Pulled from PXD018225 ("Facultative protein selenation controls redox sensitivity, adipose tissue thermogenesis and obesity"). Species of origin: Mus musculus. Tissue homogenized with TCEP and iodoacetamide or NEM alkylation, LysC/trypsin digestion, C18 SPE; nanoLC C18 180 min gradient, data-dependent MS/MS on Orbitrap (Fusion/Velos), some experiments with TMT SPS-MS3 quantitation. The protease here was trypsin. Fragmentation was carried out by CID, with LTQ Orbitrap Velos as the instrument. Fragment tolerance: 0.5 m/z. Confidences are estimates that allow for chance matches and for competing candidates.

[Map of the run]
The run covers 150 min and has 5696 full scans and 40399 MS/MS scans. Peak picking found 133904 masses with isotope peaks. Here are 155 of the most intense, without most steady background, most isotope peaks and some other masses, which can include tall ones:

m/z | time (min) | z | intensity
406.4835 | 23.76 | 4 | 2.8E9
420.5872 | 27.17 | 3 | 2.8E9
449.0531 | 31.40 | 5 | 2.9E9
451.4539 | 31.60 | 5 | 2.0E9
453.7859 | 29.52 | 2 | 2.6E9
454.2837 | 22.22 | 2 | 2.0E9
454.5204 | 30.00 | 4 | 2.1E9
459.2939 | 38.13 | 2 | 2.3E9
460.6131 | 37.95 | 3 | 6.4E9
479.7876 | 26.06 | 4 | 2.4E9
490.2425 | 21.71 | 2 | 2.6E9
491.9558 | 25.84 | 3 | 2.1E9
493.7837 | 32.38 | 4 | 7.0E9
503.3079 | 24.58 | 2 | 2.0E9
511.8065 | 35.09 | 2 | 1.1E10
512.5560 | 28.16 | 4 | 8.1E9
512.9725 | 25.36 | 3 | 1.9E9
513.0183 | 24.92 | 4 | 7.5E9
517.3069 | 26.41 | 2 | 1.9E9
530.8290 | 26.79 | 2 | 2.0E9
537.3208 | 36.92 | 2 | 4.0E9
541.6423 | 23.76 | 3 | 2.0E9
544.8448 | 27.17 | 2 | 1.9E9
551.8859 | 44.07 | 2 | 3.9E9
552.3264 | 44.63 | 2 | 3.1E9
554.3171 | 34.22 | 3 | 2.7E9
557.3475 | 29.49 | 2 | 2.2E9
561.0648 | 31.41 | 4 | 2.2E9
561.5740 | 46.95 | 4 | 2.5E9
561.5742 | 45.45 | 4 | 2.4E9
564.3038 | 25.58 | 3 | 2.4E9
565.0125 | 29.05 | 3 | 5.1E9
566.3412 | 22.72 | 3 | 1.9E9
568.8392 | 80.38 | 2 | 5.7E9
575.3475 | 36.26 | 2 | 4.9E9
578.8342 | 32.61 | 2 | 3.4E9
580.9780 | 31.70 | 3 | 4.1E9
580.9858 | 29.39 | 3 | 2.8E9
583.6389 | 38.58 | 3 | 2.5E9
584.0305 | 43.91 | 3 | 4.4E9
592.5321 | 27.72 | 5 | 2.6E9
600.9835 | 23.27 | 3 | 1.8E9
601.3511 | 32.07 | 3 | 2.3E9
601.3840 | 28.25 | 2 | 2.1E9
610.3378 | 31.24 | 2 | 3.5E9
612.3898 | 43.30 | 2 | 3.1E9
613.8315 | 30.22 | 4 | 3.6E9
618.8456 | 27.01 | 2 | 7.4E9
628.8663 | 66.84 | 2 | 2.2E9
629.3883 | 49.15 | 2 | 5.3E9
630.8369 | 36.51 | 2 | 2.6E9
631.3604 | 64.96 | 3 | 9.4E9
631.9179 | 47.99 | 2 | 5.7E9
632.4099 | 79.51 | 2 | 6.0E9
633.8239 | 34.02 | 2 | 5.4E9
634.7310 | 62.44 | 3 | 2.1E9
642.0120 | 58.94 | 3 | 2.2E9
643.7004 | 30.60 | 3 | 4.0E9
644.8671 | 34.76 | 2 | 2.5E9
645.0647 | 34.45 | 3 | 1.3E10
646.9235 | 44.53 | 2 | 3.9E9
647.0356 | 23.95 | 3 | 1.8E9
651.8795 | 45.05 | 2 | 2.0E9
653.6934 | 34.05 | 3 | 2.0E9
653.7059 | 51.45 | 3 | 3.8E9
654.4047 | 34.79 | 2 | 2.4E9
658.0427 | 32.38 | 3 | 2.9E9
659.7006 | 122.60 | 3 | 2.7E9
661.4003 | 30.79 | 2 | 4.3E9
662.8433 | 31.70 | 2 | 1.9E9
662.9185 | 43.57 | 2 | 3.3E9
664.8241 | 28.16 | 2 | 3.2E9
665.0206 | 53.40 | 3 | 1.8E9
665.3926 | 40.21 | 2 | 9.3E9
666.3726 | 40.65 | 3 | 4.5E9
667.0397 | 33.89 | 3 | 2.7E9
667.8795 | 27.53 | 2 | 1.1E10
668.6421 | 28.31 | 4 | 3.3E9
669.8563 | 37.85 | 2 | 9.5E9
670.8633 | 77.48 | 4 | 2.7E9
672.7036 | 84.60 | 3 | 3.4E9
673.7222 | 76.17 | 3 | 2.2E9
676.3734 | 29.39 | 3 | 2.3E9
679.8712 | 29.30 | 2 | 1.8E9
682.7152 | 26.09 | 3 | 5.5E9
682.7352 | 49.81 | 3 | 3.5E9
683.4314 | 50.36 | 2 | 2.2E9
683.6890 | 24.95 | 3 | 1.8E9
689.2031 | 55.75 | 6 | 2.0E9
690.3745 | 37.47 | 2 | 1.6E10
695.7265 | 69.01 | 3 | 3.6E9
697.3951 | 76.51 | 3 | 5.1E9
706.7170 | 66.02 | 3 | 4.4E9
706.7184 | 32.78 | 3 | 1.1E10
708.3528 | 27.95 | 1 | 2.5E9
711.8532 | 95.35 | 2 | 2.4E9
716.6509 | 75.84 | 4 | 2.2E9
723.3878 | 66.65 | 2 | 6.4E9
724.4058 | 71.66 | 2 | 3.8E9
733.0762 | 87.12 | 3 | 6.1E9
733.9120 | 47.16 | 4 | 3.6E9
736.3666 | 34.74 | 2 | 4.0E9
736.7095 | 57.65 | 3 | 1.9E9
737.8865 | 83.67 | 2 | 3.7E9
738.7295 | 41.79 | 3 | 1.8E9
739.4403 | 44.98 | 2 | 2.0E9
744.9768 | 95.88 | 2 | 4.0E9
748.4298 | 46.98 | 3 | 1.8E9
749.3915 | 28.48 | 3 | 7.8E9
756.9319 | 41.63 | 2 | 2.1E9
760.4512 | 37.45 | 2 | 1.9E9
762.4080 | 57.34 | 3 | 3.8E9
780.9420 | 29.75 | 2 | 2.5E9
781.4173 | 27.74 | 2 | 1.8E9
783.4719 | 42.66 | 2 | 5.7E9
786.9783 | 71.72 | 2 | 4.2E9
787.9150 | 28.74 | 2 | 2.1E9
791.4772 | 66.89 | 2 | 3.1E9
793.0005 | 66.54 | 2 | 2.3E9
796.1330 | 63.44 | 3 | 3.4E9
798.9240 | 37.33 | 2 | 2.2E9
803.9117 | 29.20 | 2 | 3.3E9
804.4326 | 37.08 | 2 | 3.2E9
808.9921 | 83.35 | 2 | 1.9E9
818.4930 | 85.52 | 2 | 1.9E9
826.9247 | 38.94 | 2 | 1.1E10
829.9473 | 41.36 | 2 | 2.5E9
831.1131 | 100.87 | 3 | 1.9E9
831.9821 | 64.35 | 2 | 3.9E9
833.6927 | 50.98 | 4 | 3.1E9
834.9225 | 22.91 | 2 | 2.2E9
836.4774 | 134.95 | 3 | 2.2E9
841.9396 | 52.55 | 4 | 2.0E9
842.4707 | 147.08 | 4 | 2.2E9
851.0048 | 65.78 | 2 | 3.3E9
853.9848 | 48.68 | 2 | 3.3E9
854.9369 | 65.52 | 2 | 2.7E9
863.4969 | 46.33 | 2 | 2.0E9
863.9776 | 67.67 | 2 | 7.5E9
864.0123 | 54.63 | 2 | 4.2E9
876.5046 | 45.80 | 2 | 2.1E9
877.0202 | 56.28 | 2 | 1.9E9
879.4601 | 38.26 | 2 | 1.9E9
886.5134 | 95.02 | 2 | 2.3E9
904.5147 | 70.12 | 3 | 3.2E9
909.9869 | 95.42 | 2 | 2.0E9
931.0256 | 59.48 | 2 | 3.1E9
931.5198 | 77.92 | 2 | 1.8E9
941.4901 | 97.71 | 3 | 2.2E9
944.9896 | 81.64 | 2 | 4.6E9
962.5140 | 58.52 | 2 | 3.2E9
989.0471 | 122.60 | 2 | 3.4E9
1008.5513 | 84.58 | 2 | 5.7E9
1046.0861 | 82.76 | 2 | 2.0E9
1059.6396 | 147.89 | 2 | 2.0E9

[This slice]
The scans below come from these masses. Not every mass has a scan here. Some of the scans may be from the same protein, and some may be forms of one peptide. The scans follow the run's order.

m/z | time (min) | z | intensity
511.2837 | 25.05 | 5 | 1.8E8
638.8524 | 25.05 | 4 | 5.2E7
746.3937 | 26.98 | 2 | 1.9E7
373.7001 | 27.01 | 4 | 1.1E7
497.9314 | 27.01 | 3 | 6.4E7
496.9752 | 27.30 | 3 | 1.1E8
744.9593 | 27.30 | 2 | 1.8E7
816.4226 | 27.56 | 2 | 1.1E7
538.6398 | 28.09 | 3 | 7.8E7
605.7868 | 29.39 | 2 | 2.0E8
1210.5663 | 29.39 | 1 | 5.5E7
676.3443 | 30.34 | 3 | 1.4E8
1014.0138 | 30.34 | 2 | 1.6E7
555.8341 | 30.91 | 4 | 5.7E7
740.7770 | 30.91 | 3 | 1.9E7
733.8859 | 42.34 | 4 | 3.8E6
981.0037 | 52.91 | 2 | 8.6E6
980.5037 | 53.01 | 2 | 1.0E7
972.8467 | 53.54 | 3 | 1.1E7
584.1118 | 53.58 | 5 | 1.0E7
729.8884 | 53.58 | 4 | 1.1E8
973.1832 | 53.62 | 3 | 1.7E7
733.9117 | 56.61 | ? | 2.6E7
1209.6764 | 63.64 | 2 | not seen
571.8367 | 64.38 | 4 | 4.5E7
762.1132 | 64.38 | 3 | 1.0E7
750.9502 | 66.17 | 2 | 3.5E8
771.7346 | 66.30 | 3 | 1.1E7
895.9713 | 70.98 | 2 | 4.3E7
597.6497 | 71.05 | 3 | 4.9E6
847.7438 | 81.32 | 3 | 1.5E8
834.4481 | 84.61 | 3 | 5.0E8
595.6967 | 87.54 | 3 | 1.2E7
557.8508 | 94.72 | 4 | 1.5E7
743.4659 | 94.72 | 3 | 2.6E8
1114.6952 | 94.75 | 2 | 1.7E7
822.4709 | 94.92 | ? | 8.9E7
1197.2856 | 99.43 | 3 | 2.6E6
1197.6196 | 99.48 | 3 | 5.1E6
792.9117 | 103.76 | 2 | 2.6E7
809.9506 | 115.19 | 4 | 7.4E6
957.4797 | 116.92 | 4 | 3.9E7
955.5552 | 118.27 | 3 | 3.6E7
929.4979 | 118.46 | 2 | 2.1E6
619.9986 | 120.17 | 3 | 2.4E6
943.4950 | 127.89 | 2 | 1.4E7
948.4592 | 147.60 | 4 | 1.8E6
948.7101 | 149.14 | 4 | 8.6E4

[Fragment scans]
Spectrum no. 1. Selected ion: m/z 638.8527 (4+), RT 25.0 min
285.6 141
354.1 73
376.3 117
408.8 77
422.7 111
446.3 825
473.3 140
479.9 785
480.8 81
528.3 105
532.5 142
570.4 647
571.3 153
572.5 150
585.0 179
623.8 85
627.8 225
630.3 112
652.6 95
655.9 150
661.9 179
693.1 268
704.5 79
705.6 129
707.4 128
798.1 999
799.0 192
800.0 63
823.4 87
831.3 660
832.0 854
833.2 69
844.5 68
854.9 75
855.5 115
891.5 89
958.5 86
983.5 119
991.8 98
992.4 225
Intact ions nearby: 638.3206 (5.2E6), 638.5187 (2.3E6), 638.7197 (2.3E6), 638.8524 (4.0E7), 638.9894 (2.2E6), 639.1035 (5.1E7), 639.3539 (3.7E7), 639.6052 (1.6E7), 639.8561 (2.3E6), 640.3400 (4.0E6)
Annotation: {"376.3": "y1", "473.3": "y2", "570.4": "y3", "891.5": "y6", "446.3": "y6^2+", "693.1": "y10^2+", "798.1": "y12^2+", "532.5": "y12^3+", "854.9": "y13^2+", "844.5": "b5", "422.7": "b5^2+", "958.5": "b6", "479.9": "b6^2+", "528.3": "b7^2+", "585.0": "b8^2+", "705.6": "b10^2+", "831.3": "b12^2+", "992.4": "b15^2+", "661.9": "b15^3+", "707.4": "y4 or b4", "571.3": "y3 M+1"}
Peptide: (tmt)-QTFTHNPLLQHDPSHPPK(tmt)
Certainty: 0.99
Protein: Mitochondrial inner membrane protein OXA1L (Oxa1l, Q8BGA9)

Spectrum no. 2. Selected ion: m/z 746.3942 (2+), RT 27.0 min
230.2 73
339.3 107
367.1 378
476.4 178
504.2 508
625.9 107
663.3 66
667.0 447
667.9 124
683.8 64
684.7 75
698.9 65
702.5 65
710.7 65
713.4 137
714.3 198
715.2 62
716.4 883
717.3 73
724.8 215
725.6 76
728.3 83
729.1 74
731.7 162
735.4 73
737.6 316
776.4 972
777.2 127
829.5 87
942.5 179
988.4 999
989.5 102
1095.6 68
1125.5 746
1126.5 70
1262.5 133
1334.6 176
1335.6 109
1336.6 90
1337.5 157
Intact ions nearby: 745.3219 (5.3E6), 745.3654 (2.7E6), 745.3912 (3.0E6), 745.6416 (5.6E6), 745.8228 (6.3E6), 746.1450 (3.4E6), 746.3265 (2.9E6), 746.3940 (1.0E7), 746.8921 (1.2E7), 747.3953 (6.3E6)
Annotation: {"663.3": "y4", "776.4": "y5", "988.4": "y7", "1125.5": "y8", "367.1": "b1", "504.2": "b2", "716.4": "b4", "829.5": "b5", "942.5": "b6", "339.3": "a1", "476.4": "a2", "737.6": "parent-H2O^2+", "717.3": "b4 M+1", "777.2": "y5 M+1", "989.5": "y7 M+1", "1126.5": "y8 M+1"}
Peptide: (tmt)-HHPDLIFC(nem)R
Certainty: 0.99
Protein: PHD finger-like domain-containing protein 5A (Phf5a, P83870)

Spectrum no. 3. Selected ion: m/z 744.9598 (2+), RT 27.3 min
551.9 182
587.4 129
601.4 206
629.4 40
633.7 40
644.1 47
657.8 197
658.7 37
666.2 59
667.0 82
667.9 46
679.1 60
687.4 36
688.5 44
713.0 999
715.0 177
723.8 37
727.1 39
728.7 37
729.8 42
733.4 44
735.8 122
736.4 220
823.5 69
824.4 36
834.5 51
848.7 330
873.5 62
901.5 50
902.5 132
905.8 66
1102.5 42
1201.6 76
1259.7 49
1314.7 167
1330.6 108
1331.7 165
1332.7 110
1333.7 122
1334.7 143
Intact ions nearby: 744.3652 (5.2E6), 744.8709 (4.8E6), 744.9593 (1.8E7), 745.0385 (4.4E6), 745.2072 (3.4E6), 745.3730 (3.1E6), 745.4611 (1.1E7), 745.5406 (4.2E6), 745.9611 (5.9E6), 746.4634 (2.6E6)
Annotation: {"902.5": "y8", "587.4": "b1", "901.5": "b4", "1102.5": "b6", "551.9": "b6^2+", "1201.6": "b7", "601.4": "b7^2+", "1314.7": "b8", "657.8": "b8^2+", "687.4": "a3", "873.5": "a4", "735.8": "parent-H2O^2+"}
Peptide: (tmt)-K(tmt)GAWSNVLR
Certainty: 0.99
Protein: ADP/ATP translocase 1 (Slc25a4, P48962) (or a close relative)

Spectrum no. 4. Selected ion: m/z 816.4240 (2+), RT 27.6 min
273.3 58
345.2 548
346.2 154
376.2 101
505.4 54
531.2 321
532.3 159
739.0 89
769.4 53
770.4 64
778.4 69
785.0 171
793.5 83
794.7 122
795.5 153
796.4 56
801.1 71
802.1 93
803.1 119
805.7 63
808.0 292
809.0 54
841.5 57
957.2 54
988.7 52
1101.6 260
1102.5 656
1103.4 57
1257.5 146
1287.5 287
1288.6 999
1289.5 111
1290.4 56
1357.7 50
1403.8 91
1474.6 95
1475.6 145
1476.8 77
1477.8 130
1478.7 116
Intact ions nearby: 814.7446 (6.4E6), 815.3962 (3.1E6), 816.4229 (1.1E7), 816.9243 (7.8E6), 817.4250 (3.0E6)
Annotation: {"376.2": "y1", "505.4": "y2", "769.4": "y4", "1101.6": "y8", "1287.5": "y10", "345.2": "b1", "531.2": "b3"}
Peptide: (tmt)-N(deam)ADGGFATYEK(tmt)
Certainty: 0.98
Protein: Lanosterol synthase (Lss, Q8BLN5)

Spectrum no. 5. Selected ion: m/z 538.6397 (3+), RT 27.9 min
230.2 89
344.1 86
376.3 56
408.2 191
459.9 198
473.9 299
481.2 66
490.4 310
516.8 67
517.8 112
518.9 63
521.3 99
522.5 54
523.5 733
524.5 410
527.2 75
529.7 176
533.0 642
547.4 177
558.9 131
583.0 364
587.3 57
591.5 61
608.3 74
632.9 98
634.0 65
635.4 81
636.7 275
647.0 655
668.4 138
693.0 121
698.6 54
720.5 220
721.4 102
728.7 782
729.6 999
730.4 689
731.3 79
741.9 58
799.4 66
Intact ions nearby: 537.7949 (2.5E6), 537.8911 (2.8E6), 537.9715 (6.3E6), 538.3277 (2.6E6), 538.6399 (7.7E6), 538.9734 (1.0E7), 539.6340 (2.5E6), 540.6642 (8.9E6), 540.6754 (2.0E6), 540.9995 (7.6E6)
Annotation: {"521.3": "y4", "668.4": "y5", "799.4": "y6", "587.3": "b1", "408.2": "b3^2+", "473.9": "b4^2+", "547.4": "b5^2+", "583.0": "b6^2+", "647.0": "b7^2+", "720.5": "b8^2+", "533.0": "parent-H2O^3+"}
Peptide: (tmt)-K(tmt)NNMFAQFR
Certainty: 0.99
Protein: Exocyst complex component 6B (Exoc6b, A6H5Z3)

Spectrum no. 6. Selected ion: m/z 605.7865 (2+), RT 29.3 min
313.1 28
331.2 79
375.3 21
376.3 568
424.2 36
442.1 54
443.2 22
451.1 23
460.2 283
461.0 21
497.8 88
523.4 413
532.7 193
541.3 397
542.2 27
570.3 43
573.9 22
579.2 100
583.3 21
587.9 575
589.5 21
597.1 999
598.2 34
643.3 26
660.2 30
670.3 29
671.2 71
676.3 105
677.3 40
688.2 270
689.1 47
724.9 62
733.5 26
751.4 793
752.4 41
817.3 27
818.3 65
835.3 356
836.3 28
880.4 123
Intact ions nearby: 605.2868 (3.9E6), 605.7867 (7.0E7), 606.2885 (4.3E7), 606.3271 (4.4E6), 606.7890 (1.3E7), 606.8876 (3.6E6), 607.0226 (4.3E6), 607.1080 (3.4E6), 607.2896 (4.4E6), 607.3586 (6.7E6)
Annotation: {"376.3": "y1", "523.4": "y2", "751.4": "y3", "880.4": "y4", "497.8": "y5^2+", "541.3": "y6^2+", "331.2": "b3", "460.2": "b4", "688.2": "b5", "835.3": "b6", "313.1": "b3-H2O", "442.1": "b4-H2O", "670.3": "b5-H2O", "671.2": "b5-NH3", "817.3": "b6-H2O", "818.3": "b6-NH3", "660.2": "a5", "597.1": "parent-H2O^2+", "461.0": "b4 M+1", "689.1": "b5 M+1", "752.4": "y3 M+1", "836.3": "b6 M+1"}
Peptide: (ac)-SSNEC(nem)FK(tmt)
Certainty: 0.99
Protein: CCHC-type zinc finger nucleic acid binding protein (Cnbp, P53996)

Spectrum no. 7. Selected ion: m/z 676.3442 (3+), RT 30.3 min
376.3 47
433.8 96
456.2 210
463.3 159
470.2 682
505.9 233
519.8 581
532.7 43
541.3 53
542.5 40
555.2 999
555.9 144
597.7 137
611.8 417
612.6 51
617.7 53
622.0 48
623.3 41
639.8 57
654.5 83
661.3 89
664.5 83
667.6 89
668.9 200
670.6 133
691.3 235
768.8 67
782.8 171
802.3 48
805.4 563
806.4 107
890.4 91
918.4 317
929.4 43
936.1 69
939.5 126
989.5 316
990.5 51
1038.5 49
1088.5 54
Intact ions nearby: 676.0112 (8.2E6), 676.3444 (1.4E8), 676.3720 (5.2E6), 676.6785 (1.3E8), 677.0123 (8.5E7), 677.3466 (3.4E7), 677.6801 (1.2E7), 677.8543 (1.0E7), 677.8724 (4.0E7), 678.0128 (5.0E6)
Annotation: {"376.3": "y1", "463.3": "y2", "691.3": "y3", "805.4": "y4", "918.4": "y5", "989.5": "y6", "1088.5": "y7", "802.3": "b5", "939.5": "b6", "470.2": "b6^2+", "1038.5": "b7", "519.8": "b7^2+", "555.2": "b8^2+", "611.8": "b9^2+", "668.9": "b10^2+", "782.8": "b11^2+", "670.6": "parent-H2O^3+", "806.4": "y4 M+1", "990.5": "y6 M+1"}
Peptide: (tmt)-C(nem)GETGHVAINC(nem)SK(tmt)
Certainty: 0.99
Protein: CCHC-type zinc finger nucleic acid binding protein (Cnbp, P53996)

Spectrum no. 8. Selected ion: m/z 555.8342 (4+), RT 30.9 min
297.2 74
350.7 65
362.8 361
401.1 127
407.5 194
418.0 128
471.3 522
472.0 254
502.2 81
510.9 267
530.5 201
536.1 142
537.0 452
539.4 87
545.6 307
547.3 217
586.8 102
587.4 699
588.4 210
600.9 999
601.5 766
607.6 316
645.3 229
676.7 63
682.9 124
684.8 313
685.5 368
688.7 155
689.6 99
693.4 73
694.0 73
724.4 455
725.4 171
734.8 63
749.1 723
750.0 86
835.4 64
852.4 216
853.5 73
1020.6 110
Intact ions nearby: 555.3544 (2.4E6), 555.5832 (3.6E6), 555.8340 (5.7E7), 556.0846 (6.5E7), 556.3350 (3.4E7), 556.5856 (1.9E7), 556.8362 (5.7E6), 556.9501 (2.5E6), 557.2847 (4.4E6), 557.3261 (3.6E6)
Annotation: {"401.1": "y3", "724.4": "y6", "362.8": "y6^2+", "852.4": "y7", "1020.6": "y9", "510.9": "y9^2+", "350.7": "b2^2+", "407.5": "b3^2+", "471.3": "b4^2+", "537.0": "b5^2+", "600.9": "b6^2+", "684.8": "b8^2+", "749.1": "b9^2+", "607.6": "b12^3+", "645.3": "b13^3+", "682.9": "b14^3+", "835.4": "y7-NH3", "545.6": "b10^3+ or y14^3+", "587.4": "y5 or b1", "725.4": "y6 M+1", "853.5": "y7 M+1"}
Peptide: (tmt)-K(tmt)LLQMQPAQHGEIIR
Certainty: 0.99
Protein: AP-3 complex subunit beta-1 (Ap3b1, Q9Z1T1)

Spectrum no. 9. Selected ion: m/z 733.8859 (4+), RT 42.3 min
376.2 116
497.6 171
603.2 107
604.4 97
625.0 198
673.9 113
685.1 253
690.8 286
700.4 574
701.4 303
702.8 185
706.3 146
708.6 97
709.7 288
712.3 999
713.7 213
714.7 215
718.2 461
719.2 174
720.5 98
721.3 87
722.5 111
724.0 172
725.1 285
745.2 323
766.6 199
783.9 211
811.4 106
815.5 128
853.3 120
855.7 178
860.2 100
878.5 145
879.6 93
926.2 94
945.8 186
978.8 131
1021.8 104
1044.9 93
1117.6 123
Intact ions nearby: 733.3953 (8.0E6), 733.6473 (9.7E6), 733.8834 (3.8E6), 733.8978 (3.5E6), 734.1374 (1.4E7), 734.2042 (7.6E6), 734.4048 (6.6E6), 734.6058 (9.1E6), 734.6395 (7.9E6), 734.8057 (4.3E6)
Annotation: {"376.2": "y1", "603.2": "y3", "700.4": "y4", "811.4": "b9^2+", "625.0": "b11^3+", "673.9": "b12^3+", "712.3": "b13^3+", "745.2": "b14^3+", "853.3": "b17^3+", "722.5": "a2", "701.4": "y4 M+1"}
Peptide: (tmt)-K(tmt)YEDIC(nem)PSTHNM(ox)DVPNIK(tmt)
Certainty: 0.90
Protein: Eukaryotic translation initiation factor 5A-1 (Eif5a, P63242) (or a close relative)

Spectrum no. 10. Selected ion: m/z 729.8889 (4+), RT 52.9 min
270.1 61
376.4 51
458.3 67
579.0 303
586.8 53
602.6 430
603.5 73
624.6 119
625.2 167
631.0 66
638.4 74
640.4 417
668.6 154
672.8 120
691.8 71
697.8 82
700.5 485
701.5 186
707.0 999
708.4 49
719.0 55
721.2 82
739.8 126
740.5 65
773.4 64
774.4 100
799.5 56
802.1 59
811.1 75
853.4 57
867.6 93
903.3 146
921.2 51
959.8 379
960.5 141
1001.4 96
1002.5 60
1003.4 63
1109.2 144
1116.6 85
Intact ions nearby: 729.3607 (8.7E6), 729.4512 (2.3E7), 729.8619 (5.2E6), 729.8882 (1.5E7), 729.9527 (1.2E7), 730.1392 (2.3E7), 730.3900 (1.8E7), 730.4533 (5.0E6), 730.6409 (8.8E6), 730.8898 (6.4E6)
Relative to scan 9, the neutral mass is about 15.99 Da lighter. Shared peaks include that scan's b9^2+, y1 and y4. Moved by the same mass, divided by the ion's charge: that scan's b13^3+ to 707.0, b14^3+ to 739.8.
Annotation: {"376.4": "y1", "700.5": "y4", "799.5": "y5", "811.1": "b9^2+", "707.0": "b13^3+", "1109.2": "b14^2+", "739.8": "b14^3+", "802.1": "b9-H2O^2+", "668.6": "b6^2+ or b12^3+", "701.5": "y4 M+1"}
Peptide: (tmt)-K(tmt)YEDIC(nem)PSTHNMDVPNIK(tmt)
Certainty: 0.99
Protein: Eukaryotic translation initiation factor 5A-1 (Eif5a, P63242) (or a close relative)

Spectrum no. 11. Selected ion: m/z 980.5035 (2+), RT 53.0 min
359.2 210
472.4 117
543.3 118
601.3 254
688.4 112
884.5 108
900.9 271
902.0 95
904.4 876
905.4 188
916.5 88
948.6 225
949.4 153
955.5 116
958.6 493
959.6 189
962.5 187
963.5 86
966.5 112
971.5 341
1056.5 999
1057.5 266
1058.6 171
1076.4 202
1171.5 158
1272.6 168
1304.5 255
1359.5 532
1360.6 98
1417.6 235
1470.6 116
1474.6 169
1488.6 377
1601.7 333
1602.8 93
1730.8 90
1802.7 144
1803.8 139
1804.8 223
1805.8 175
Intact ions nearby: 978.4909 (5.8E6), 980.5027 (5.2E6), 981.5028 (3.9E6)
Annotation: {"543.3": "y5", "884.5": "y7", "955.5": "y8", "1056.5": "y9", "1171.5": "y10", "1272.6": "y11", "1359.5": "y12", "1488.6": "y13", "1601.7": "y14", "359.2": "b1", "472.4": "b2", "601.3": "b3", "688.4": "b4", "904.4": "b6", "1076.4": "b8", "1304.5": "b9", "1417.6": "b10", "1474.6": "b11", "1470.6": "y13-H2O", "971.5": "parent-H2O^2+", "905.4": "b6 M+1", "1057.5": "y9 M+1", "1360.6": "y12 M+1", "1602.8": "y14 M+1"}
Peptide: (tmt)-EIESTDTAC(nem)IGPTLR
Certainty: 0.99
Protein: Exocyst complex component 6B (Exoc6b, A6H5Z3)

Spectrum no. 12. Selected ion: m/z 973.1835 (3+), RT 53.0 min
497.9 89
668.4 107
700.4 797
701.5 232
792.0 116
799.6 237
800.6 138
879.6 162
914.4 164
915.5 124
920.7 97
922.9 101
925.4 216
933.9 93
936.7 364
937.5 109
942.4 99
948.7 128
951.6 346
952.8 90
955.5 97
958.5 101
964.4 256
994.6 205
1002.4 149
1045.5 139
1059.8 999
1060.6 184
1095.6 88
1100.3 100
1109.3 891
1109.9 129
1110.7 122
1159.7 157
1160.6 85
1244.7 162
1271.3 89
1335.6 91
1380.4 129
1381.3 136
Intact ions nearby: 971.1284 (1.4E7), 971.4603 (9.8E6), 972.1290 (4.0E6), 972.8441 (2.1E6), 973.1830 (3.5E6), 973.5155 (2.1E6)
Annotation: {"700.4": "y4", "799.6": "y5", "914.4": "y6", "1045.5": "y7", "1159.7": "y8", "994.6": "b4", "497.9": "b4^2+", "1335.6": "b6", "936.7": "b11^2+", "1002.4": "b12^2+", "1059.8": "b13^2+", "1109.3": "b14^2+", "1271.3": "b17^2+", "1100.3": "b14-H2O^2+", "668.4": "b6^2+ or b12^3+", "879.6": "b3 or b10^2+", "701.5": "y4 M+1", "800.6": "y5 M+1", "915.5": "y6 M+1", "1160.6": "y8 M+1"}
Peptide: (tmt)-K(tmt)YEDIC(nem)PSTHNMDVPNIK(tmt) isolated at M+1
Certainty: 0.90
Could also be: (tmt)-K(tmt)YEDIC(nem)PSTHN(deam)MDVPNIK(tmt) (prob. 0.10)
Deamidation and a 13C precursor both add about 1 Da.
Protein: Eukaryotic translation initiation factor 5A-1 (Eif5a, P63242) (or a close relative)

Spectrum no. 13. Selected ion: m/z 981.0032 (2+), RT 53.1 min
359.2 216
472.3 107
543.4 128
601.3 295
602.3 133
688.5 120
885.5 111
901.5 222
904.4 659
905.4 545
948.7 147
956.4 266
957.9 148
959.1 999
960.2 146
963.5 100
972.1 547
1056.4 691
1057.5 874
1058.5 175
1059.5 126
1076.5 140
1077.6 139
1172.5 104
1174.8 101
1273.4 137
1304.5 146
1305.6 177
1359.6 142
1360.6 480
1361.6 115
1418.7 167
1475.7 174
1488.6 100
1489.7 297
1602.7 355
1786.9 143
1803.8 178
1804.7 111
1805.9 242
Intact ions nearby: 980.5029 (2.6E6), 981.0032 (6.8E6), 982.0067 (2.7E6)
Annotation: {"543.4": "y5", "1056.4": "y9", "1359.6": "y12", "1488.6": "y13", "359.2": "b1", "472.3": "b2", "601.3": "b3", "688.5": "b4", "904.4": "b6", "1076.5": "b8", "1304.5": "b9", "602.3": "b3 M+1"}
Peptide: (tmt)-EIESTDTAC(nem)IGPTLR isolated at M+1
Certainty: 0.99
Protein: Exocyst complex component 6B (Exoc6b, A6H5Z3)

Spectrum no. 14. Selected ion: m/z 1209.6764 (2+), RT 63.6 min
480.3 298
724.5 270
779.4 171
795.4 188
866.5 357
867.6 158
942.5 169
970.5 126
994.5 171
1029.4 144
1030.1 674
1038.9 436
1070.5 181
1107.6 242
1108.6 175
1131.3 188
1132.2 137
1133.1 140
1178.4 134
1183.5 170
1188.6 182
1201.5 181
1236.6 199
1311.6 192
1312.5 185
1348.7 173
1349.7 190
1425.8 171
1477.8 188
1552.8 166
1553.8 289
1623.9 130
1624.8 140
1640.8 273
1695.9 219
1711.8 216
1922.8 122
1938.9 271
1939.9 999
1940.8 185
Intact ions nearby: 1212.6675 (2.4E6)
Annotation: {"724.5": "y4", "795.4": "y5", "866.5": "y6", "994.5": "y7", "1107.6": "y8", "1348.7": "y10", "1938.9": "y15", "970.5": "y15^2+", "1038.9": "y16^2+", "480.3": "b2", "779.4": "b5", "942.5": "b6", "1070.5": "b7", "1183.5": "b8", "1311.6": "b9", "1552.8": "b11", "1623.9": "b12", "867.6": "y6 M+1", "1108.6": "y8 M+1", "1312.5": "b9 M+1", "1624.8": "b12 M+1"}
Peptide: (tmt)-IHPMAYQLQLQAASNFK(tmt)
Certainty: 0.99
Protein: Casein kinase II subunit beta (Csnk2b, P67871)

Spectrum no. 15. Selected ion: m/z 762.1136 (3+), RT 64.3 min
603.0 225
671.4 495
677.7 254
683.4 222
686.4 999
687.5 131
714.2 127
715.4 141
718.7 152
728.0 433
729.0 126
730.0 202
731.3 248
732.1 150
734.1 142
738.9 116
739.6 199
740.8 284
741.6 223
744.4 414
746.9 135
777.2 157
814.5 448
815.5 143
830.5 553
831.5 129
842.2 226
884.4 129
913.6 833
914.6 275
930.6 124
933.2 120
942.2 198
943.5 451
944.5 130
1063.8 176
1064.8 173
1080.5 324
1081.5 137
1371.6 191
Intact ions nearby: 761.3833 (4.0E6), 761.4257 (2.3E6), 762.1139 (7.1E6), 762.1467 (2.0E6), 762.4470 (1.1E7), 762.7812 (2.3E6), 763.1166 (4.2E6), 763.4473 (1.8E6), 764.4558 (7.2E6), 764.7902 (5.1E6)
Annotation: {"731.3": "y6", "830.5": "y7", "943.5": "y8", "1080.5": "y9", "1371.6": "y12", "686.4": "y12^2+", "683.4": "b5", "814.5": "b6", "913.6": "b7", "603.0": "b10^2+", "671.4": "b11^2+", "728.0": "b12^2+", "942.2": "b16^2+", "884.4": "y16-H2O^2+", "933.2": "b16-H2O^2+", "815.5": "b6 M+1", "831.5": "y7 M+1", "914.6": "b7 M+1", "944.5": "y8 M+1", "1081.5": "y9 M+1"}
Peptide: (tmt)-VLGLAMVPGHHIVSIEVQR
Certainty: 0.90
Protein: N-alpha-acetyltransferase 38, NatC auxiliary subunit (Naa38, Q9D2U5)

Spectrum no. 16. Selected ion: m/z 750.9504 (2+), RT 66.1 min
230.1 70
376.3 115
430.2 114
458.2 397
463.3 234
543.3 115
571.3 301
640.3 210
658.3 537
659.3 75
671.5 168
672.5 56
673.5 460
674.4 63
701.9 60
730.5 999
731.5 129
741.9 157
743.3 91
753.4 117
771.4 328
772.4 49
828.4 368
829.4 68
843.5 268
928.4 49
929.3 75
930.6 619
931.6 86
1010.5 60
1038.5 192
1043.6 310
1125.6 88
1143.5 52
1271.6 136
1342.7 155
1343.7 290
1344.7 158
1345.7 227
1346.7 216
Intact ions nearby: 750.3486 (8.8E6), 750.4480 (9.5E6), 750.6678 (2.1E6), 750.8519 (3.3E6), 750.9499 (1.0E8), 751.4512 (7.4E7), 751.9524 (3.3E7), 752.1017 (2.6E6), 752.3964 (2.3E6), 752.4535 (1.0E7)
Annotation: {"376.3": "y1", "463.3": "y2", "673.5": "y4", "730.5": "y5", "843.5": "y6", "930.6": "y7", "1043.6": "y8", "458.2": "b1", "571.3": "b2", "658.3": "b3", "771.4": "b4", "828.4": "b5", "1038.5": "b7", "1125.6": "b8", "640.3": "b3-H2O", "753.4": "b4-H2O", "430.2": "a1", "543.3": "a2", "1010.5": "a7", "741.9": "parent-H2O^2+", "659.3": "b3 M+1", "674.4": "y4 M+1", "731.5": "y5 M+1", "772.4": "b4 M+1", "829.4": "b5 M+1", "931.6": "y7 M+1"}
Peptide: (tmt)-C(nem)ISIGPISK(tmt)
Certainty: 0.99
Protein: Lanosterol synthase (Lss, Q8BLN5)

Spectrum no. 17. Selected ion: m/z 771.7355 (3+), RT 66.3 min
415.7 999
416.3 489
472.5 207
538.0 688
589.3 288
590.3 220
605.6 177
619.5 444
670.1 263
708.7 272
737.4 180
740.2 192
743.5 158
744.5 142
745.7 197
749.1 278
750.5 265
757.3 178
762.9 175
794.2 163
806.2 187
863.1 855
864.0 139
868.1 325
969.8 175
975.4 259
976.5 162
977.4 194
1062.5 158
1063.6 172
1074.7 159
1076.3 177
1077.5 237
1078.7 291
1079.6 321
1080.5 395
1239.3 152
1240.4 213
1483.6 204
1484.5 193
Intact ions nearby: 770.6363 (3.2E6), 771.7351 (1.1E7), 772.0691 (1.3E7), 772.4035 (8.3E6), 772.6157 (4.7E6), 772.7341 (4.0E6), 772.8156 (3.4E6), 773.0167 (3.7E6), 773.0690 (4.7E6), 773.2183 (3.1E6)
Annotation: {"589.3": "y3", "975.4": "y7", "1076.3": "y8", "1483.6": "y11", "415.7": "b4^2+", "472.5": "b5^2+", "1074.7": "b6", "538.0": "b6^2+", "619.5": "b7^2+", "670.1": "b8^2+", "749.1": "b10^2+", "863.1": "b12^2+", "977.4": "b13^2+", "976.5": "y7 M+1", "1484.5": "y11 M+1"}
Peptide: (tmt)-K(tmt)GADIMYTGTLDC(nem)WR
Certainty: 0.99
Protein: ADP/ATP translocase 1 (Slc25a4, P48962)

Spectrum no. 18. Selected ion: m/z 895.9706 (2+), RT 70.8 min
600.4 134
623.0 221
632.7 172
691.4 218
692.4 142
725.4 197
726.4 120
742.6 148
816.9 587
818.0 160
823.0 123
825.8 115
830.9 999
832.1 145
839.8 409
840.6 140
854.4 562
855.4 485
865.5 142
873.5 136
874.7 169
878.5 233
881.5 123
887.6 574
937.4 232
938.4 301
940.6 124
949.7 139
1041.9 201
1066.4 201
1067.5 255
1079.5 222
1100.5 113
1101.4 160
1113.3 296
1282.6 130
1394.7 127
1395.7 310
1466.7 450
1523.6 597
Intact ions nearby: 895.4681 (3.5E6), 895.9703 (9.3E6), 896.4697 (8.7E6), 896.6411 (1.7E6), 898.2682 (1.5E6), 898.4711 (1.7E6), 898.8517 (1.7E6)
Annotation: {"725.4": "y7", "937.4": "y9", "1100.5": "y10", "691.4": "b4", "854.4": "b5", "1066.4": "b7", "1394.7": "b10", "830.9": "b13^2+", "726.4": "y7 M+1"}
Peptide: (tmt)-FSNLYPDNTLAGHI
Certainty: 0.90
Protein: Lanosterol synthase (Lss, Q8BLN5)

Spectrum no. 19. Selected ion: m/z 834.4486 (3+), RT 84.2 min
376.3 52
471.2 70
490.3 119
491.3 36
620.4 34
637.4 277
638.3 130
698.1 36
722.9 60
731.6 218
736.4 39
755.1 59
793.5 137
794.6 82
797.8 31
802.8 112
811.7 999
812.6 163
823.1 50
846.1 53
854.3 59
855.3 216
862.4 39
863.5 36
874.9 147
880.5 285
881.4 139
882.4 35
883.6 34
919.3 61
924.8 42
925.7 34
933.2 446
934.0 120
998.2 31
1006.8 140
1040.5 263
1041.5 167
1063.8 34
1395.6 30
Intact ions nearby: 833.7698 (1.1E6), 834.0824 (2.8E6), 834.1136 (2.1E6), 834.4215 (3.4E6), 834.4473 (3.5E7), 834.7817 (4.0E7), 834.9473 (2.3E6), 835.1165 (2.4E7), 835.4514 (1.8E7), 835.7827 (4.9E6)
Annotation: {"376.3": "y1", "490.3": "y2", "637.4": "y3", "736.4": "y4", "793.5": "y5", "880.5": "y6", "731.6": "y11^2+", "471.2": "b2", "854.3": "b6", "1040.5": "b7", "698.1": "b10^2+", "755.1": "b11^2+", "811.7": "b12^2+", "855.3": "b13^2+", "933.2": "b15^2+", "1006.8": "b16^2+", "620.4": "y3-NH3", "862.4": "y6-H2O", "846.1": "b13-H2O^2+", "491.3": "y2 M+1", "638.3": "y3 M+1", "794.6": "y5 M+1", "881.4": "y6 M+1", "1041.5": "b7 M+1"}
Peptide: (tmt)-QLPNGDWPQENISGVFNK(tmt)
Certainty: 0.99
Protein: Lanosterol synthase (Lss, Q8BLN5)

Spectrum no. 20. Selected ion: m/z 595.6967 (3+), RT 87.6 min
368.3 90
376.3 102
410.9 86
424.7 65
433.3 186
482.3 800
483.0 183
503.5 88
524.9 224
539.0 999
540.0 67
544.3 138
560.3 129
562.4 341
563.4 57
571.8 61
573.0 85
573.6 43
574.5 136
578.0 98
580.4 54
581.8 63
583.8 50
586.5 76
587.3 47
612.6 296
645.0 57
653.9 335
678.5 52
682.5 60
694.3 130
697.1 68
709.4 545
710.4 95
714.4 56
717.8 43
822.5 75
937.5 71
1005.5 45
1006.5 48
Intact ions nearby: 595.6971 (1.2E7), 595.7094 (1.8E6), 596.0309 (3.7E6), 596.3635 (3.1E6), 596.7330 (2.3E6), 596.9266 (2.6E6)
Annotation: {"376.3": "y1", "433.3": "y2", "562.4": "y3", "709.4": "y4", "822.5": "y5", "937.5": "y6", "678.5": "b4", "368.3": "b5^2+", "424.7": "b6^2+", "482.3": "b7^2+", "539.0": "b8^2+", "612.6": "b9^2+", "544.3": "y3-H2O", "563.4": "y3 M+1", "710.4": "y4 M+1"}
Peptide: (tmt)-VHLVGIDIFT(fo)GK(tmt)
Certainty: 0.90
Protein: Eukaryotic translation initiation factor 5A-1 (Eif5a, P63242) (or a close relative)

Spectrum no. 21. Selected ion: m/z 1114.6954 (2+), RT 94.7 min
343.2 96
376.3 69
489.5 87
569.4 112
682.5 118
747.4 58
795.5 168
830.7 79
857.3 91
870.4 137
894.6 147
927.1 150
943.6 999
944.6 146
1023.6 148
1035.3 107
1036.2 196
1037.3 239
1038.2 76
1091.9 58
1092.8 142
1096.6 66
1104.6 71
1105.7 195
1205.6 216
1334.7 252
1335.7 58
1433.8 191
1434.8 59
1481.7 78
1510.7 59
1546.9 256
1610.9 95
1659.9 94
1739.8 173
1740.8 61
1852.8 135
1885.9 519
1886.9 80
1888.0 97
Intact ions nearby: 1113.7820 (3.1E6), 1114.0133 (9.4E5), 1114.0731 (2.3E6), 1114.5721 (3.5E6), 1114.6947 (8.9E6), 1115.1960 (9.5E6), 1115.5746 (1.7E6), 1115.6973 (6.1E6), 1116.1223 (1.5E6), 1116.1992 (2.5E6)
Annotation: {"376.3": "y1", "489.5": "y2", "747.4": "y4", "1104.6": "y5", "1205.6": "y6", "1334.7": "y7", "1433.8": "y8", "1546.9": "y9", "1659.9": "y10", "830.7": "y10^2+", "1885.9": "y12", "943.6": "y12^2+", "343.2": "b1", "569.4": "b3", "682.5": "b4", "795.5": "b5", "894.6": "b6", "1023.6": "b7", "1481.7": "b9", "1610.9": "b10", "1739.8": "b11", "870.4": "b11^2+", "1852.8": "b12", "927.1": "b12^2+", "1096.6": "a8", "1105.7": "parent-H2O^2+", "1335.7": "y7 M+1", "1434.8": "y8 M+1", "1740.8": "b11 M+1", "1886.9": "y12 M+1"}
Peptide: (tmt)-LPEILVETK(tmt)EEIK(tmt)
Certainty: 0.99
Protein: Probable D-lactate dehydrogenase, mitochondrial (Ldhd, Q7TNG8)

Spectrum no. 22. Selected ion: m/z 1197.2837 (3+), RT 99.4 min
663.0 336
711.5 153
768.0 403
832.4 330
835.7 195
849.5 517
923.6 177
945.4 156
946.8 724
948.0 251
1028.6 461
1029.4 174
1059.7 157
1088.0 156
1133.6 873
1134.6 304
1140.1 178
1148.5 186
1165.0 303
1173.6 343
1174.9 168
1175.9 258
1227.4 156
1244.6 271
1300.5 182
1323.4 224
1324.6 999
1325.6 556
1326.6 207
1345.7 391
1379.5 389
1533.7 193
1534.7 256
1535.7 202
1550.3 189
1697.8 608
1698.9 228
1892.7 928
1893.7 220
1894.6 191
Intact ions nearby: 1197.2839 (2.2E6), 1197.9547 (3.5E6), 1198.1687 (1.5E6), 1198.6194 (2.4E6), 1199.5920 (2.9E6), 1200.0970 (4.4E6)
Annotation: {"832.4": "y4", "945.4": "y5", "1059.7": "y6", "1244.6": "y8", "1345.7": "y9", "1533.7": "y11", "1892.7": "y14", "946.8": "y14^2+", "1028.6": "y15^2+", "1133.6": "y17^2+", "923.6": "b6", "1324.6": "b10", "663.0": "b10^2+", "711.5": "b11^2+", "1534.7": "b12", "768.0": "b12^2+", "1697.8": "b13", "849.5": "b13^2+", "1323.4": "b22^2+", "1379.5": "b23^2+", "1550.3": "b25^2+", "1227.4": "y8-NH3", "1173.6": "y7 or b19^2+", "1325.6": "b10 M+1", "1535.7": "b12 M+1", "1698.9": "b13 M+1", "1893.7": "y14 M+1"}
Peptide: (tmt)-THTLQLANTDPLYPDFSTTANNIC(nem)IDK(tmt)
Certainty: 0.99
Protein: N-acetylgalactosamine kinase (Galk2, Q68FH4)

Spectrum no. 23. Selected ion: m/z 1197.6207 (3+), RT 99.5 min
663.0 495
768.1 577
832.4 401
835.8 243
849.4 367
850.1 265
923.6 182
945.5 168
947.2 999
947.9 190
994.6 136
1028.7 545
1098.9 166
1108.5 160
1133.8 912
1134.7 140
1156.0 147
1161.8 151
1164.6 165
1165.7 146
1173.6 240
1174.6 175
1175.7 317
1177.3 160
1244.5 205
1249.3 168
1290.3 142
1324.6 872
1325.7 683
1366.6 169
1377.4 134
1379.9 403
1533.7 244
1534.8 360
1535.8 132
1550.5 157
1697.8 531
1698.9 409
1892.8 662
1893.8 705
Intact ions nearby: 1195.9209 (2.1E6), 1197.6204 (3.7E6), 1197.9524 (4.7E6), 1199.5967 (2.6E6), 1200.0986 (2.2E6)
Annotation: {"832.4": "y4", "945.5": "y5", "1173.6": "y7", "1244.5": "y8", "1533.7": "y11", "1892.8": "y14", "947.2": "y14^2+", "1133.8": "y17^2+", "923.6": "b6", "994.6": "b7", "1108.5": "b8", "1324.6": "b10", "663.0": "b10^2+", "1534.8": "b12", "768.1": "b12^2+", "1697.8": "b13", "849.4": "b13^2+", "1379.9": "b23^2+", "1550.5": "b25^2+", "1164.6": "b19-H2O^2+", "1028.7": "y15^2+ or b16^2+", "1174.6": "y7 M+1", "1325.7": "b10 M+1", "1535.8": "b12 M+1", "1698.9": "b13 M+1", "1893.8": "y14 M+1"}
Peptide: (tmt)-THTLQLANTDPLYPDFSTTANNIC(nem)IDK(tmt) isolated at M+1
Certainty: 0.90
Protein: N-acetylgalactosamine kinase (Galk2, Q68FH4)

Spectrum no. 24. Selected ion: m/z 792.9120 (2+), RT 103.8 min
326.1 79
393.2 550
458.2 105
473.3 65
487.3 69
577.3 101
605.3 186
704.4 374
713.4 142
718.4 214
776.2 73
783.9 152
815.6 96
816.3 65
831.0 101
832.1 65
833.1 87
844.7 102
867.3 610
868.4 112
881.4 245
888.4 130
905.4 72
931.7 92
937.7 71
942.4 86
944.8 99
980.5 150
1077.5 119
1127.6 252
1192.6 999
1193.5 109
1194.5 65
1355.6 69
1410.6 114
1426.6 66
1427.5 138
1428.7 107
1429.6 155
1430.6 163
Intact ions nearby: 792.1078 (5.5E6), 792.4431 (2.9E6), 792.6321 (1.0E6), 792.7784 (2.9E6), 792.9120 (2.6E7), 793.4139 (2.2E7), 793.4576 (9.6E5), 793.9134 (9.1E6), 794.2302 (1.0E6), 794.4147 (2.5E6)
Annotation: {"393.2": "y3", "718.4": "y6", "881.4": "y7", "980.5": "y8", "1127.6": "y9", "458.2": "b1", "605.3": "b2", "704.4": "b3", "867.3": "b4", "1077.5": "b6", "1192.6": "b7", "1410.6": "b9", "577.3": "a2", "783.9": "parent-H2O^2+", "868.4": "b4 M+1", "1193.5": "b7 M+1"}
Peptide: (tmt)-C(nem)FVYPLDFAR
Certainty: 0.99
Protein: ADP/ATP translocase 1 (Slc25a4, P48962) (or a close relative)

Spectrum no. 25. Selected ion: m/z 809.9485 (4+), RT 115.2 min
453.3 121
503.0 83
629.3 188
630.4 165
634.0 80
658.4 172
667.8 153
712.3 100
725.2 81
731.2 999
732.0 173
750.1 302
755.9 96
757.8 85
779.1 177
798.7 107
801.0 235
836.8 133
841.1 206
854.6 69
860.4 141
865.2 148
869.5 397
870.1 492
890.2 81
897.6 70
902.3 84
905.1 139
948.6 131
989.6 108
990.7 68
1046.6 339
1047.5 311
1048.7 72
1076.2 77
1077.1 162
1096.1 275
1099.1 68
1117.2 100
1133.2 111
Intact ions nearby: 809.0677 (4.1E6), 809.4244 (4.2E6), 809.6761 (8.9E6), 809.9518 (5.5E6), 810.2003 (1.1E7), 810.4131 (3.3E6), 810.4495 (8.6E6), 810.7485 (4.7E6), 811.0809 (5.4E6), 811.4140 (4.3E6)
Annotation: no assignments
Peptide: unknown

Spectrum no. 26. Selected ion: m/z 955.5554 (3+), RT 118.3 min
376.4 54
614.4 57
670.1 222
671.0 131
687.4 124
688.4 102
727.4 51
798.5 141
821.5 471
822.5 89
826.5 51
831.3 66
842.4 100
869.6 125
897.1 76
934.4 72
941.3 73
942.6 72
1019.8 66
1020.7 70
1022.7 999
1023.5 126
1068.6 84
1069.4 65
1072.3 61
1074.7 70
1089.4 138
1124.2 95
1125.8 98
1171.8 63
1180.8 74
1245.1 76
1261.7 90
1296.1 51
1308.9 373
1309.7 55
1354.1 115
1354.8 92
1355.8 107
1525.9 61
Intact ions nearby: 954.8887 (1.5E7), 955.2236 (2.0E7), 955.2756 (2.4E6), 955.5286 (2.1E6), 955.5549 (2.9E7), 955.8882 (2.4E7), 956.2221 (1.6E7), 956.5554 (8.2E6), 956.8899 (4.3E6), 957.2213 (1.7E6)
Annotation: {"376.4": "y1", "1022.7": "y13^2+", "1261.7": "y17^2+", "821.5": "b5", "831.3": "b10^2+", "897.1": "b11^2+", "1074.7": "b14^2+", "1124.2": "b15^2+", "1245.1": "b17^2+", "942.6": "y6-NH3", "822.5": "b5 M+1"}
Peptide: (tmt)-LYSLDPEQK(tmt)EMLIEVIEK(tmt)
Certainty: 0.90
Protein: AP-3 complex subunit beta-1 (Ap3b1, Q9Z1T1)

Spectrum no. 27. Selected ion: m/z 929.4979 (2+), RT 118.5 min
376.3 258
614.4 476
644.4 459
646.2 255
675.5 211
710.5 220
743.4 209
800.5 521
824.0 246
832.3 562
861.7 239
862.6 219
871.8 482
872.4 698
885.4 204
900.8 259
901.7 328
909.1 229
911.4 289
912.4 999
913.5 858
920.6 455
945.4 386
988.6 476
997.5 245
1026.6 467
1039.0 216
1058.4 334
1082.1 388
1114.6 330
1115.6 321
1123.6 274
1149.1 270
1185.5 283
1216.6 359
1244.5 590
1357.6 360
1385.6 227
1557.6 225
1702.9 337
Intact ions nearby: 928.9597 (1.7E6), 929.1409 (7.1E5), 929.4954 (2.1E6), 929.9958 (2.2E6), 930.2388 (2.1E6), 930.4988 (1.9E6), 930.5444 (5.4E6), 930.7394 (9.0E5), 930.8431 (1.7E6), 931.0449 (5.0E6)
Annotation: {"646.2": "y4", "832.3": "y6", "945.4": "y7", "1058.4": "y8", "1244.5": "y9", "1357.6": "y10", "1557.6": "y12", "614.4": "b4", "800.5": "b5", "1026.6": "b7", "920.6": "parent-H2O^2+"}
Peptide: (tmt)-ASILWLIGENC(nem)ER
Certainty: 0.99
Protein: AP-3 complex subunit beta-1 (Ap3b1, Q9Z1T1)

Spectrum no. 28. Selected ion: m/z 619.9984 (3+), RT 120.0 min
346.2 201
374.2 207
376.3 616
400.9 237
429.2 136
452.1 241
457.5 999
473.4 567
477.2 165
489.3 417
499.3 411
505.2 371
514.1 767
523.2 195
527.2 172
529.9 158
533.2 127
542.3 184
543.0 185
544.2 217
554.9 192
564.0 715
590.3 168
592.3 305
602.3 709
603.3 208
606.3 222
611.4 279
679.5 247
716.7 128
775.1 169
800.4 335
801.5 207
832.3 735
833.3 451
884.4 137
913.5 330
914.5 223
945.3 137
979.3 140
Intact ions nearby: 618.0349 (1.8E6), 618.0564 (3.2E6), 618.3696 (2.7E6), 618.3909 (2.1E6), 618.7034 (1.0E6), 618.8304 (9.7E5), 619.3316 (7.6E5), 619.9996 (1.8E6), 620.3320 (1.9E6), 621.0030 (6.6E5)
The same neutral mass as scan 27, in a different charge state, but 2 min later. Recurring here: scan 27's b5, y6 and y7.
Annotation: {"775.1": "y5", "832.3": "y6", "945.3": "y7", "529.9": "y8^2+", "679.5": "y10^2+", "800.4": "b5", "913.5": "b6", "457.5": "b6^2+", "514.1": "b7^2+", "542.3": "b8^2+", "473.4": "y7^2+ or a3", "801.5": "b5 M+1", "833.3": "y6 M+1", "914.5": "b6 M+1"}
Peptide: (tmt)-ASILWLIGENC(nem)ER
Certainty: 0.90
Protein: AP-3 complex subunit beta-1 (Ap3b1, Q9Z1T1)

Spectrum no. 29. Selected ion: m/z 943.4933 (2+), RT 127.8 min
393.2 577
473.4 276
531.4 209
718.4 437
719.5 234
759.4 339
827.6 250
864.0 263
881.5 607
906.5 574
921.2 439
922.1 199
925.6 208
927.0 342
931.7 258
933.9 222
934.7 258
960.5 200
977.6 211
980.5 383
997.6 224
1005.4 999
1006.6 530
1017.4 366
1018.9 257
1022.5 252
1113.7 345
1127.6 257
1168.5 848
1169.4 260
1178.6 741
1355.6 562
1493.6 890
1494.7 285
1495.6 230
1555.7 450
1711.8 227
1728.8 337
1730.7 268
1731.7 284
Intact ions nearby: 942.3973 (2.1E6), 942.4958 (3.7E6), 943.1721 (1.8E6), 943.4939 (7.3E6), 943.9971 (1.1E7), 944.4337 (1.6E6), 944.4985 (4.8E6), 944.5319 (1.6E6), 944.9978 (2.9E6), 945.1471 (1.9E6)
Against scan 24, this peptide measures about 301.16 Da heavier. Shared peaks include scan 24's y3, y6, y7, y8 and y9. Moved by the same mass: scan 24's b1 to 759.4 (b4 here), b2 to 906.5 (b5 here), b3 to 1005.4 (b6 here), b4 to 1168.5 (b7 here), b7 to 1493.6 (b10 here).
Annotation: {"393.2": "y3", "718.4": "y6", "881.5": "y7", "980.5": "y8", "1127.6": "y9", "1355.6": "y10", "1555.7": "y12", "531.4": "b3", "759.4": "b4", "906.5": "b5", "1005.4": "b6", "1168.5": "b7", "1493.6": "b10", "1711.8": "b12", "977.6": "a6", "934.7": "parent-H2O^2+", "719.5": "y6 M+1", "1169.4": "b7 M+1", "1494.7": "b10 M+1"}
Peptide: (tmt)-TSLC(nem)FVYPLDFAR
Certainty: 0.99
Protein: ADP/ATP translocase 1 (Slc25a4, P48962) (or a close relative)

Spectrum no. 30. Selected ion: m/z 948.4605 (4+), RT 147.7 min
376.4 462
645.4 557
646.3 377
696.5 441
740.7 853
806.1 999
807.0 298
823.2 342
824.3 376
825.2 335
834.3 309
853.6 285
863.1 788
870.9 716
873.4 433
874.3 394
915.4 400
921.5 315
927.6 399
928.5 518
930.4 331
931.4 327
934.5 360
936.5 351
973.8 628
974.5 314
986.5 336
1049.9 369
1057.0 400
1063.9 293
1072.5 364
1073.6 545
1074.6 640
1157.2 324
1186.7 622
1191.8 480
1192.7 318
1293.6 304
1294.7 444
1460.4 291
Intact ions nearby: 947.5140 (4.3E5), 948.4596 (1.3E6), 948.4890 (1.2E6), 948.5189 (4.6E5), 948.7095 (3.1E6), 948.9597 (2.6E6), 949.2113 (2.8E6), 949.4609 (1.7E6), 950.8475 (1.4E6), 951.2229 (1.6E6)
Annotation: {"376.4": "y1", "645.4": "y4", "873.4": "y5", "986.5": "y6", "853.6": "y13^2+", "1063.9": "y17^2+", "1191.8": "y20^2+", "1072.5": "b19^2+", "934.5": "b16-H2O^2+"}
Peptide: (tmt)-NYDGDVQSDSVAQGYGSLGMMTSVLIC(nem)PDGK(tmt)
Certainty: 0.90
Protein: Isocitrate dehydrogenase [NADP] cytoplasmic (Idh1, O88844)

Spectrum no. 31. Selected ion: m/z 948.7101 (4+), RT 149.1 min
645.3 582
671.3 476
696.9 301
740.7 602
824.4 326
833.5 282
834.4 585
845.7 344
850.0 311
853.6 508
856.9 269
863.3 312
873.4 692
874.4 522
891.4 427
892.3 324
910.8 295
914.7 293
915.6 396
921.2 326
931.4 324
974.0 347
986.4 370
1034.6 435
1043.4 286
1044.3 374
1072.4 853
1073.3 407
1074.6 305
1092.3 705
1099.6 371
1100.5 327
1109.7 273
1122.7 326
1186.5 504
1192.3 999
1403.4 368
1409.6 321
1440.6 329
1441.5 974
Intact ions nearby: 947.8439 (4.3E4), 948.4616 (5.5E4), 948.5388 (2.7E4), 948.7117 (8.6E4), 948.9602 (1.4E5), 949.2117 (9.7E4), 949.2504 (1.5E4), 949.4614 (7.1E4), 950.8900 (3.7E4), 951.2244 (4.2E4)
Annotation: {"645.3": "y4", "873.4": "y5", "986.4": "y6", "1099.6": "y7", "1092.3": "y18^2+", "1409.6": "b11", "833.5": "b14^2+", "914.7": "b15^2+", "1043.4": "b18^2+", "1072.4": "b19^2+", "1403.4": "b25^2+", "1100.5": "y7 M+1"}
Peptide: (tmt)-NYDGDVQSDSVAQGYGSLGMMTSVLIC(nem)PDGK(tmt) isolated at M+1
Certainty: 0.60
Protein: Isocitrate dehydrogenase [NADP] cytoplasmic (Idh1, O88844), if the peptide is right

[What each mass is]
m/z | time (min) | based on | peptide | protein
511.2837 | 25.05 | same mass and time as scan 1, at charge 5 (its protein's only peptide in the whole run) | (tmt)-QTFTHNPLLQHDPSHPPK(tmt) | Oxa1l (rests on one peptide)
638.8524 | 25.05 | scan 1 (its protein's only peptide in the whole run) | (tmt)-QTFTHNPLLQHDPSHPPK(tmt) | Oxa1l (rests on one peptide)
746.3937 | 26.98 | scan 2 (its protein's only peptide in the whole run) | (tmt)-HHPDLIFC(nem)R | Phf5a (rests on one peptide)
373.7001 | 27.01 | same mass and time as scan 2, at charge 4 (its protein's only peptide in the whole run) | (tmt)-HHPDLIFC(nem)R | Phf5a (rests on one peptide)
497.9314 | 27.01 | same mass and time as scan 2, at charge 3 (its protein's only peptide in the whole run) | (tmt)-HHPDLIFC(nem)R | Phf5a (rests on one peptide)
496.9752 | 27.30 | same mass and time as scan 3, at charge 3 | (tmt)-K(tmt)GAWSNVLR | Slc25a4 (or a close relative)
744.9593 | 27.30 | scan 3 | (tmt)-K(tmt)GAWSNVLR | Slc25a4 (or a close relative)
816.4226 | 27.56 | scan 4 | (tmt)-N(deam)ADGGFATYEK(tmt) | Lss
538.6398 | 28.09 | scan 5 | (tmt)-K(tmt)NNMFAQFR | Exoc6b
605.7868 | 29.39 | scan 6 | (ac)-SSNEC(nem)FK(tmt) | Cnbp
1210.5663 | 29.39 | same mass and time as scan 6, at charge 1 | (ac)-SSNEC(nem)FK(tmt) | Cnbp
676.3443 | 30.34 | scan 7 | (tmt)-C(nem)GETGHVAINC(nem)SK(tmt) | Cnbp
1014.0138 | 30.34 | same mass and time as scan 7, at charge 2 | (tmt)-C(nem)GETGHVAINC(nem)SK(tmt) | Cnbp
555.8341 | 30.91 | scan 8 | (tmt)-K(tmt)LLQMQPAQHGEIIR | Ap3b1
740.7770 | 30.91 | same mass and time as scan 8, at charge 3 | (tmt)-K(tmt)LLQMQPAQHGEIIR | Ap3b1
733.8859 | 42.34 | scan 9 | (tmt)-K(tmt)YEDIC(nem)PSTHNM(ox)DVPNIK(tmt) | Eif5a (or a close relative)
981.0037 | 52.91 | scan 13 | (tmt)-EIESTDTAC(nem)IGPTLR isolated at M+1 | Exoc6b
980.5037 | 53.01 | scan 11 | (tmt)-EIESTDTAC(nem)IGPTLR | Exoc6b
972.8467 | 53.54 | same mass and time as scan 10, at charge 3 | (tmt)-K(tmt)YEDIC(nem)PSTHNMDVPNIK(tmt) | Eif5a (or a close relative)
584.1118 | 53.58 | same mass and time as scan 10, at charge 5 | (tmt)-K(tmt)YEDIC(nem)PSTHNMDVPNIK(tmt) | Eif5a (or a close relative)
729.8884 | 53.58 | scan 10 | (tmt)-K(tmt)YEDIC(nem)PSTHNMDVPNIK(tmt) | Eif5a (or a close relative)
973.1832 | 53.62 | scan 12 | (tmt)-K(tmt)YEDIC(nem)PSTHNMDVPNIK(tmt) isolated at M+1 | Eif5a (or a close relative)
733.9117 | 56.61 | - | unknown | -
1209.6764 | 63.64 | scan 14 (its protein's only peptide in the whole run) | (tmt)-IHPMAYQLQLQAASNFK(tmt) | Csnk2b (rests on one peptide)
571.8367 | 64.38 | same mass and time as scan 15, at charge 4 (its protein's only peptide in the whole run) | (tmt)-VLGLAMVPGHHIVSIEVQR | Naa38 (rests on one peptide)
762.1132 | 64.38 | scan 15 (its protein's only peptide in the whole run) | (tmt)-VLGLAMVPGHHIVSIEVQR | Naa38 (rests on one peptide)
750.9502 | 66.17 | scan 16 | (tmt)-C(nem)ISIGPISK(tmt) | Lss
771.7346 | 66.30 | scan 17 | (tmt)-K(tmt)GADIMYTGTLDC(nem)WR | Slc25a4
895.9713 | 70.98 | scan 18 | (tmt)-FSNLYPDNTLAGHI | Lss
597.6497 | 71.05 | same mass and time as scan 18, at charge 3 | (tmt)-FSNLYPDNTLAGHI | Lss
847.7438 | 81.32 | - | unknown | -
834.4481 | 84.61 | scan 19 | (tmt)-QLPNGDWPQENISGVFNK(tmt) | Lss
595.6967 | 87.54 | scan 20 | (tmt)-VHLVGIDIFT(fo)GK(tmt) | Eif5a (or a close relative)
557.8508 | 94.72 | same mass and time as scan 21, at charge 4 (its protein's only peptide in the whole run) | (tmt)-LPEILVETK(tmt)EEIK(tmt) | Ldhd (rests on one peptide)
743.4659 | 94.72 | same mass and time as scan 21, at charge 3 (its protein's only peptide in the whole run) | (tmt)-LPEILVETK(tmt)EEIK(tmt) | Ldhd (rests on one peptide)
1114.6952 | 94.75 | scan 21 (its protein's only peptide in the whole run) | (tmt)-LPEILVETK(tmt)EEIK(tmt) | Ldhd (rests on one peptide)
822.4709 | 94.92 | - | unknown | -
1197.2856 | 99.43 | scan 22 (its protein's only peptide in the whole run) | (tmt)-THTLQLANTDPLYPDFSTTANNIC(nem)IDK(tmt) | Galk2 (rests on one peptide)
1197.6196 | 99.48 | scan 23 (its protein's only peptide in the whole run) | (tmt)-THTLQLANTDPLYPDFSTTANNIC(nem)IDK(tmt) isolated at M+1 | Galk2 (rests on one peptide)
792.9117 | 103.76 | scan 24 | (tmt)-C(nem)FVYPLDFAR | Slc25a4 (or a close relative)
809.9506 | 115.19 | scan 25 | unknown | -
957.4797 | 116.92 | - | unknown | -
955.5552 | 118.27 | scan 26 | (tmt)-LYSLDPEQK(tmt)EMLIEVIEK(tmt) | Ap3b1
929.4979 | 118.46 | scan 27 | (tmt)-ASILWLIGENC(nem)ER | Ap3b1
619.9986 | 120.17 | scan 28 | (tmt)-ASILWLIGENC(nem)ER | Ap3b1
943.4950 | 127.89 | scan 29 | (tmt)-TSLC(nem)FVYPLDFAR | Slc25a4 (or a close relative)
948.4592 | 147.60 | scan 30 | (tmt)-NYDGDVQSDSVAQGYGSLGMMTSVLIC(nem)PDGK(tmt) | Idh1
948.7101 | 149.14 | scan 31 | (tmt)-NYDGDVQSDSVAQGYGSLGMMTSVLIC(nem)PDGK(tmt) isolated at M+1 (uncertain) | Idh1, if the peptide is right

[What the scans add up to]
- Scans 3, 17, 24 and 29: 4 peptides of ADP/ATP translocase 1 (Slc25a4, P48962). These scans cover residues 126-138, 245-259 and 272-280 of its 298 residues. 3 of the peptides could also come from a close relative.
- Scans 4, 16, 18 and 19: 4 peptides of Lanosterol synthase (Lss, Q8BLN5). These scans cover residues 333-341, 496-506, 682-699 and 720-733 of its 733 residues.
- Scans 5, 11 and 13: 2 peptides of Exocyst complex component 6B (Exoc6b, A6H5Z3). These scans cover residues 23-37 and 776-784 of its 810 residues.
- Scans 6 and 7: 2 peptides of CCHC-type zinc finger nucleic acid binding protein (Cnbp, P53996). These scans cover residues 2-8 and 141-153 of its 178 residues.
- Scans 8, 26, 27 and 28: 3 peptides of AP-3 complex subunit beta-1 (Ap3b1, Q9Z1T1). These scans cover residues 177-194, 468-482 and 498-510 of its 1105 residues.
- Scans 9, 10, 12 and 20: 2 peptides of Eukaryotic translation initiation factor 5A-1 (Eif5a, P63242). These scans cover residues 56-85 of its 154 residues. Each could also come from a close relative.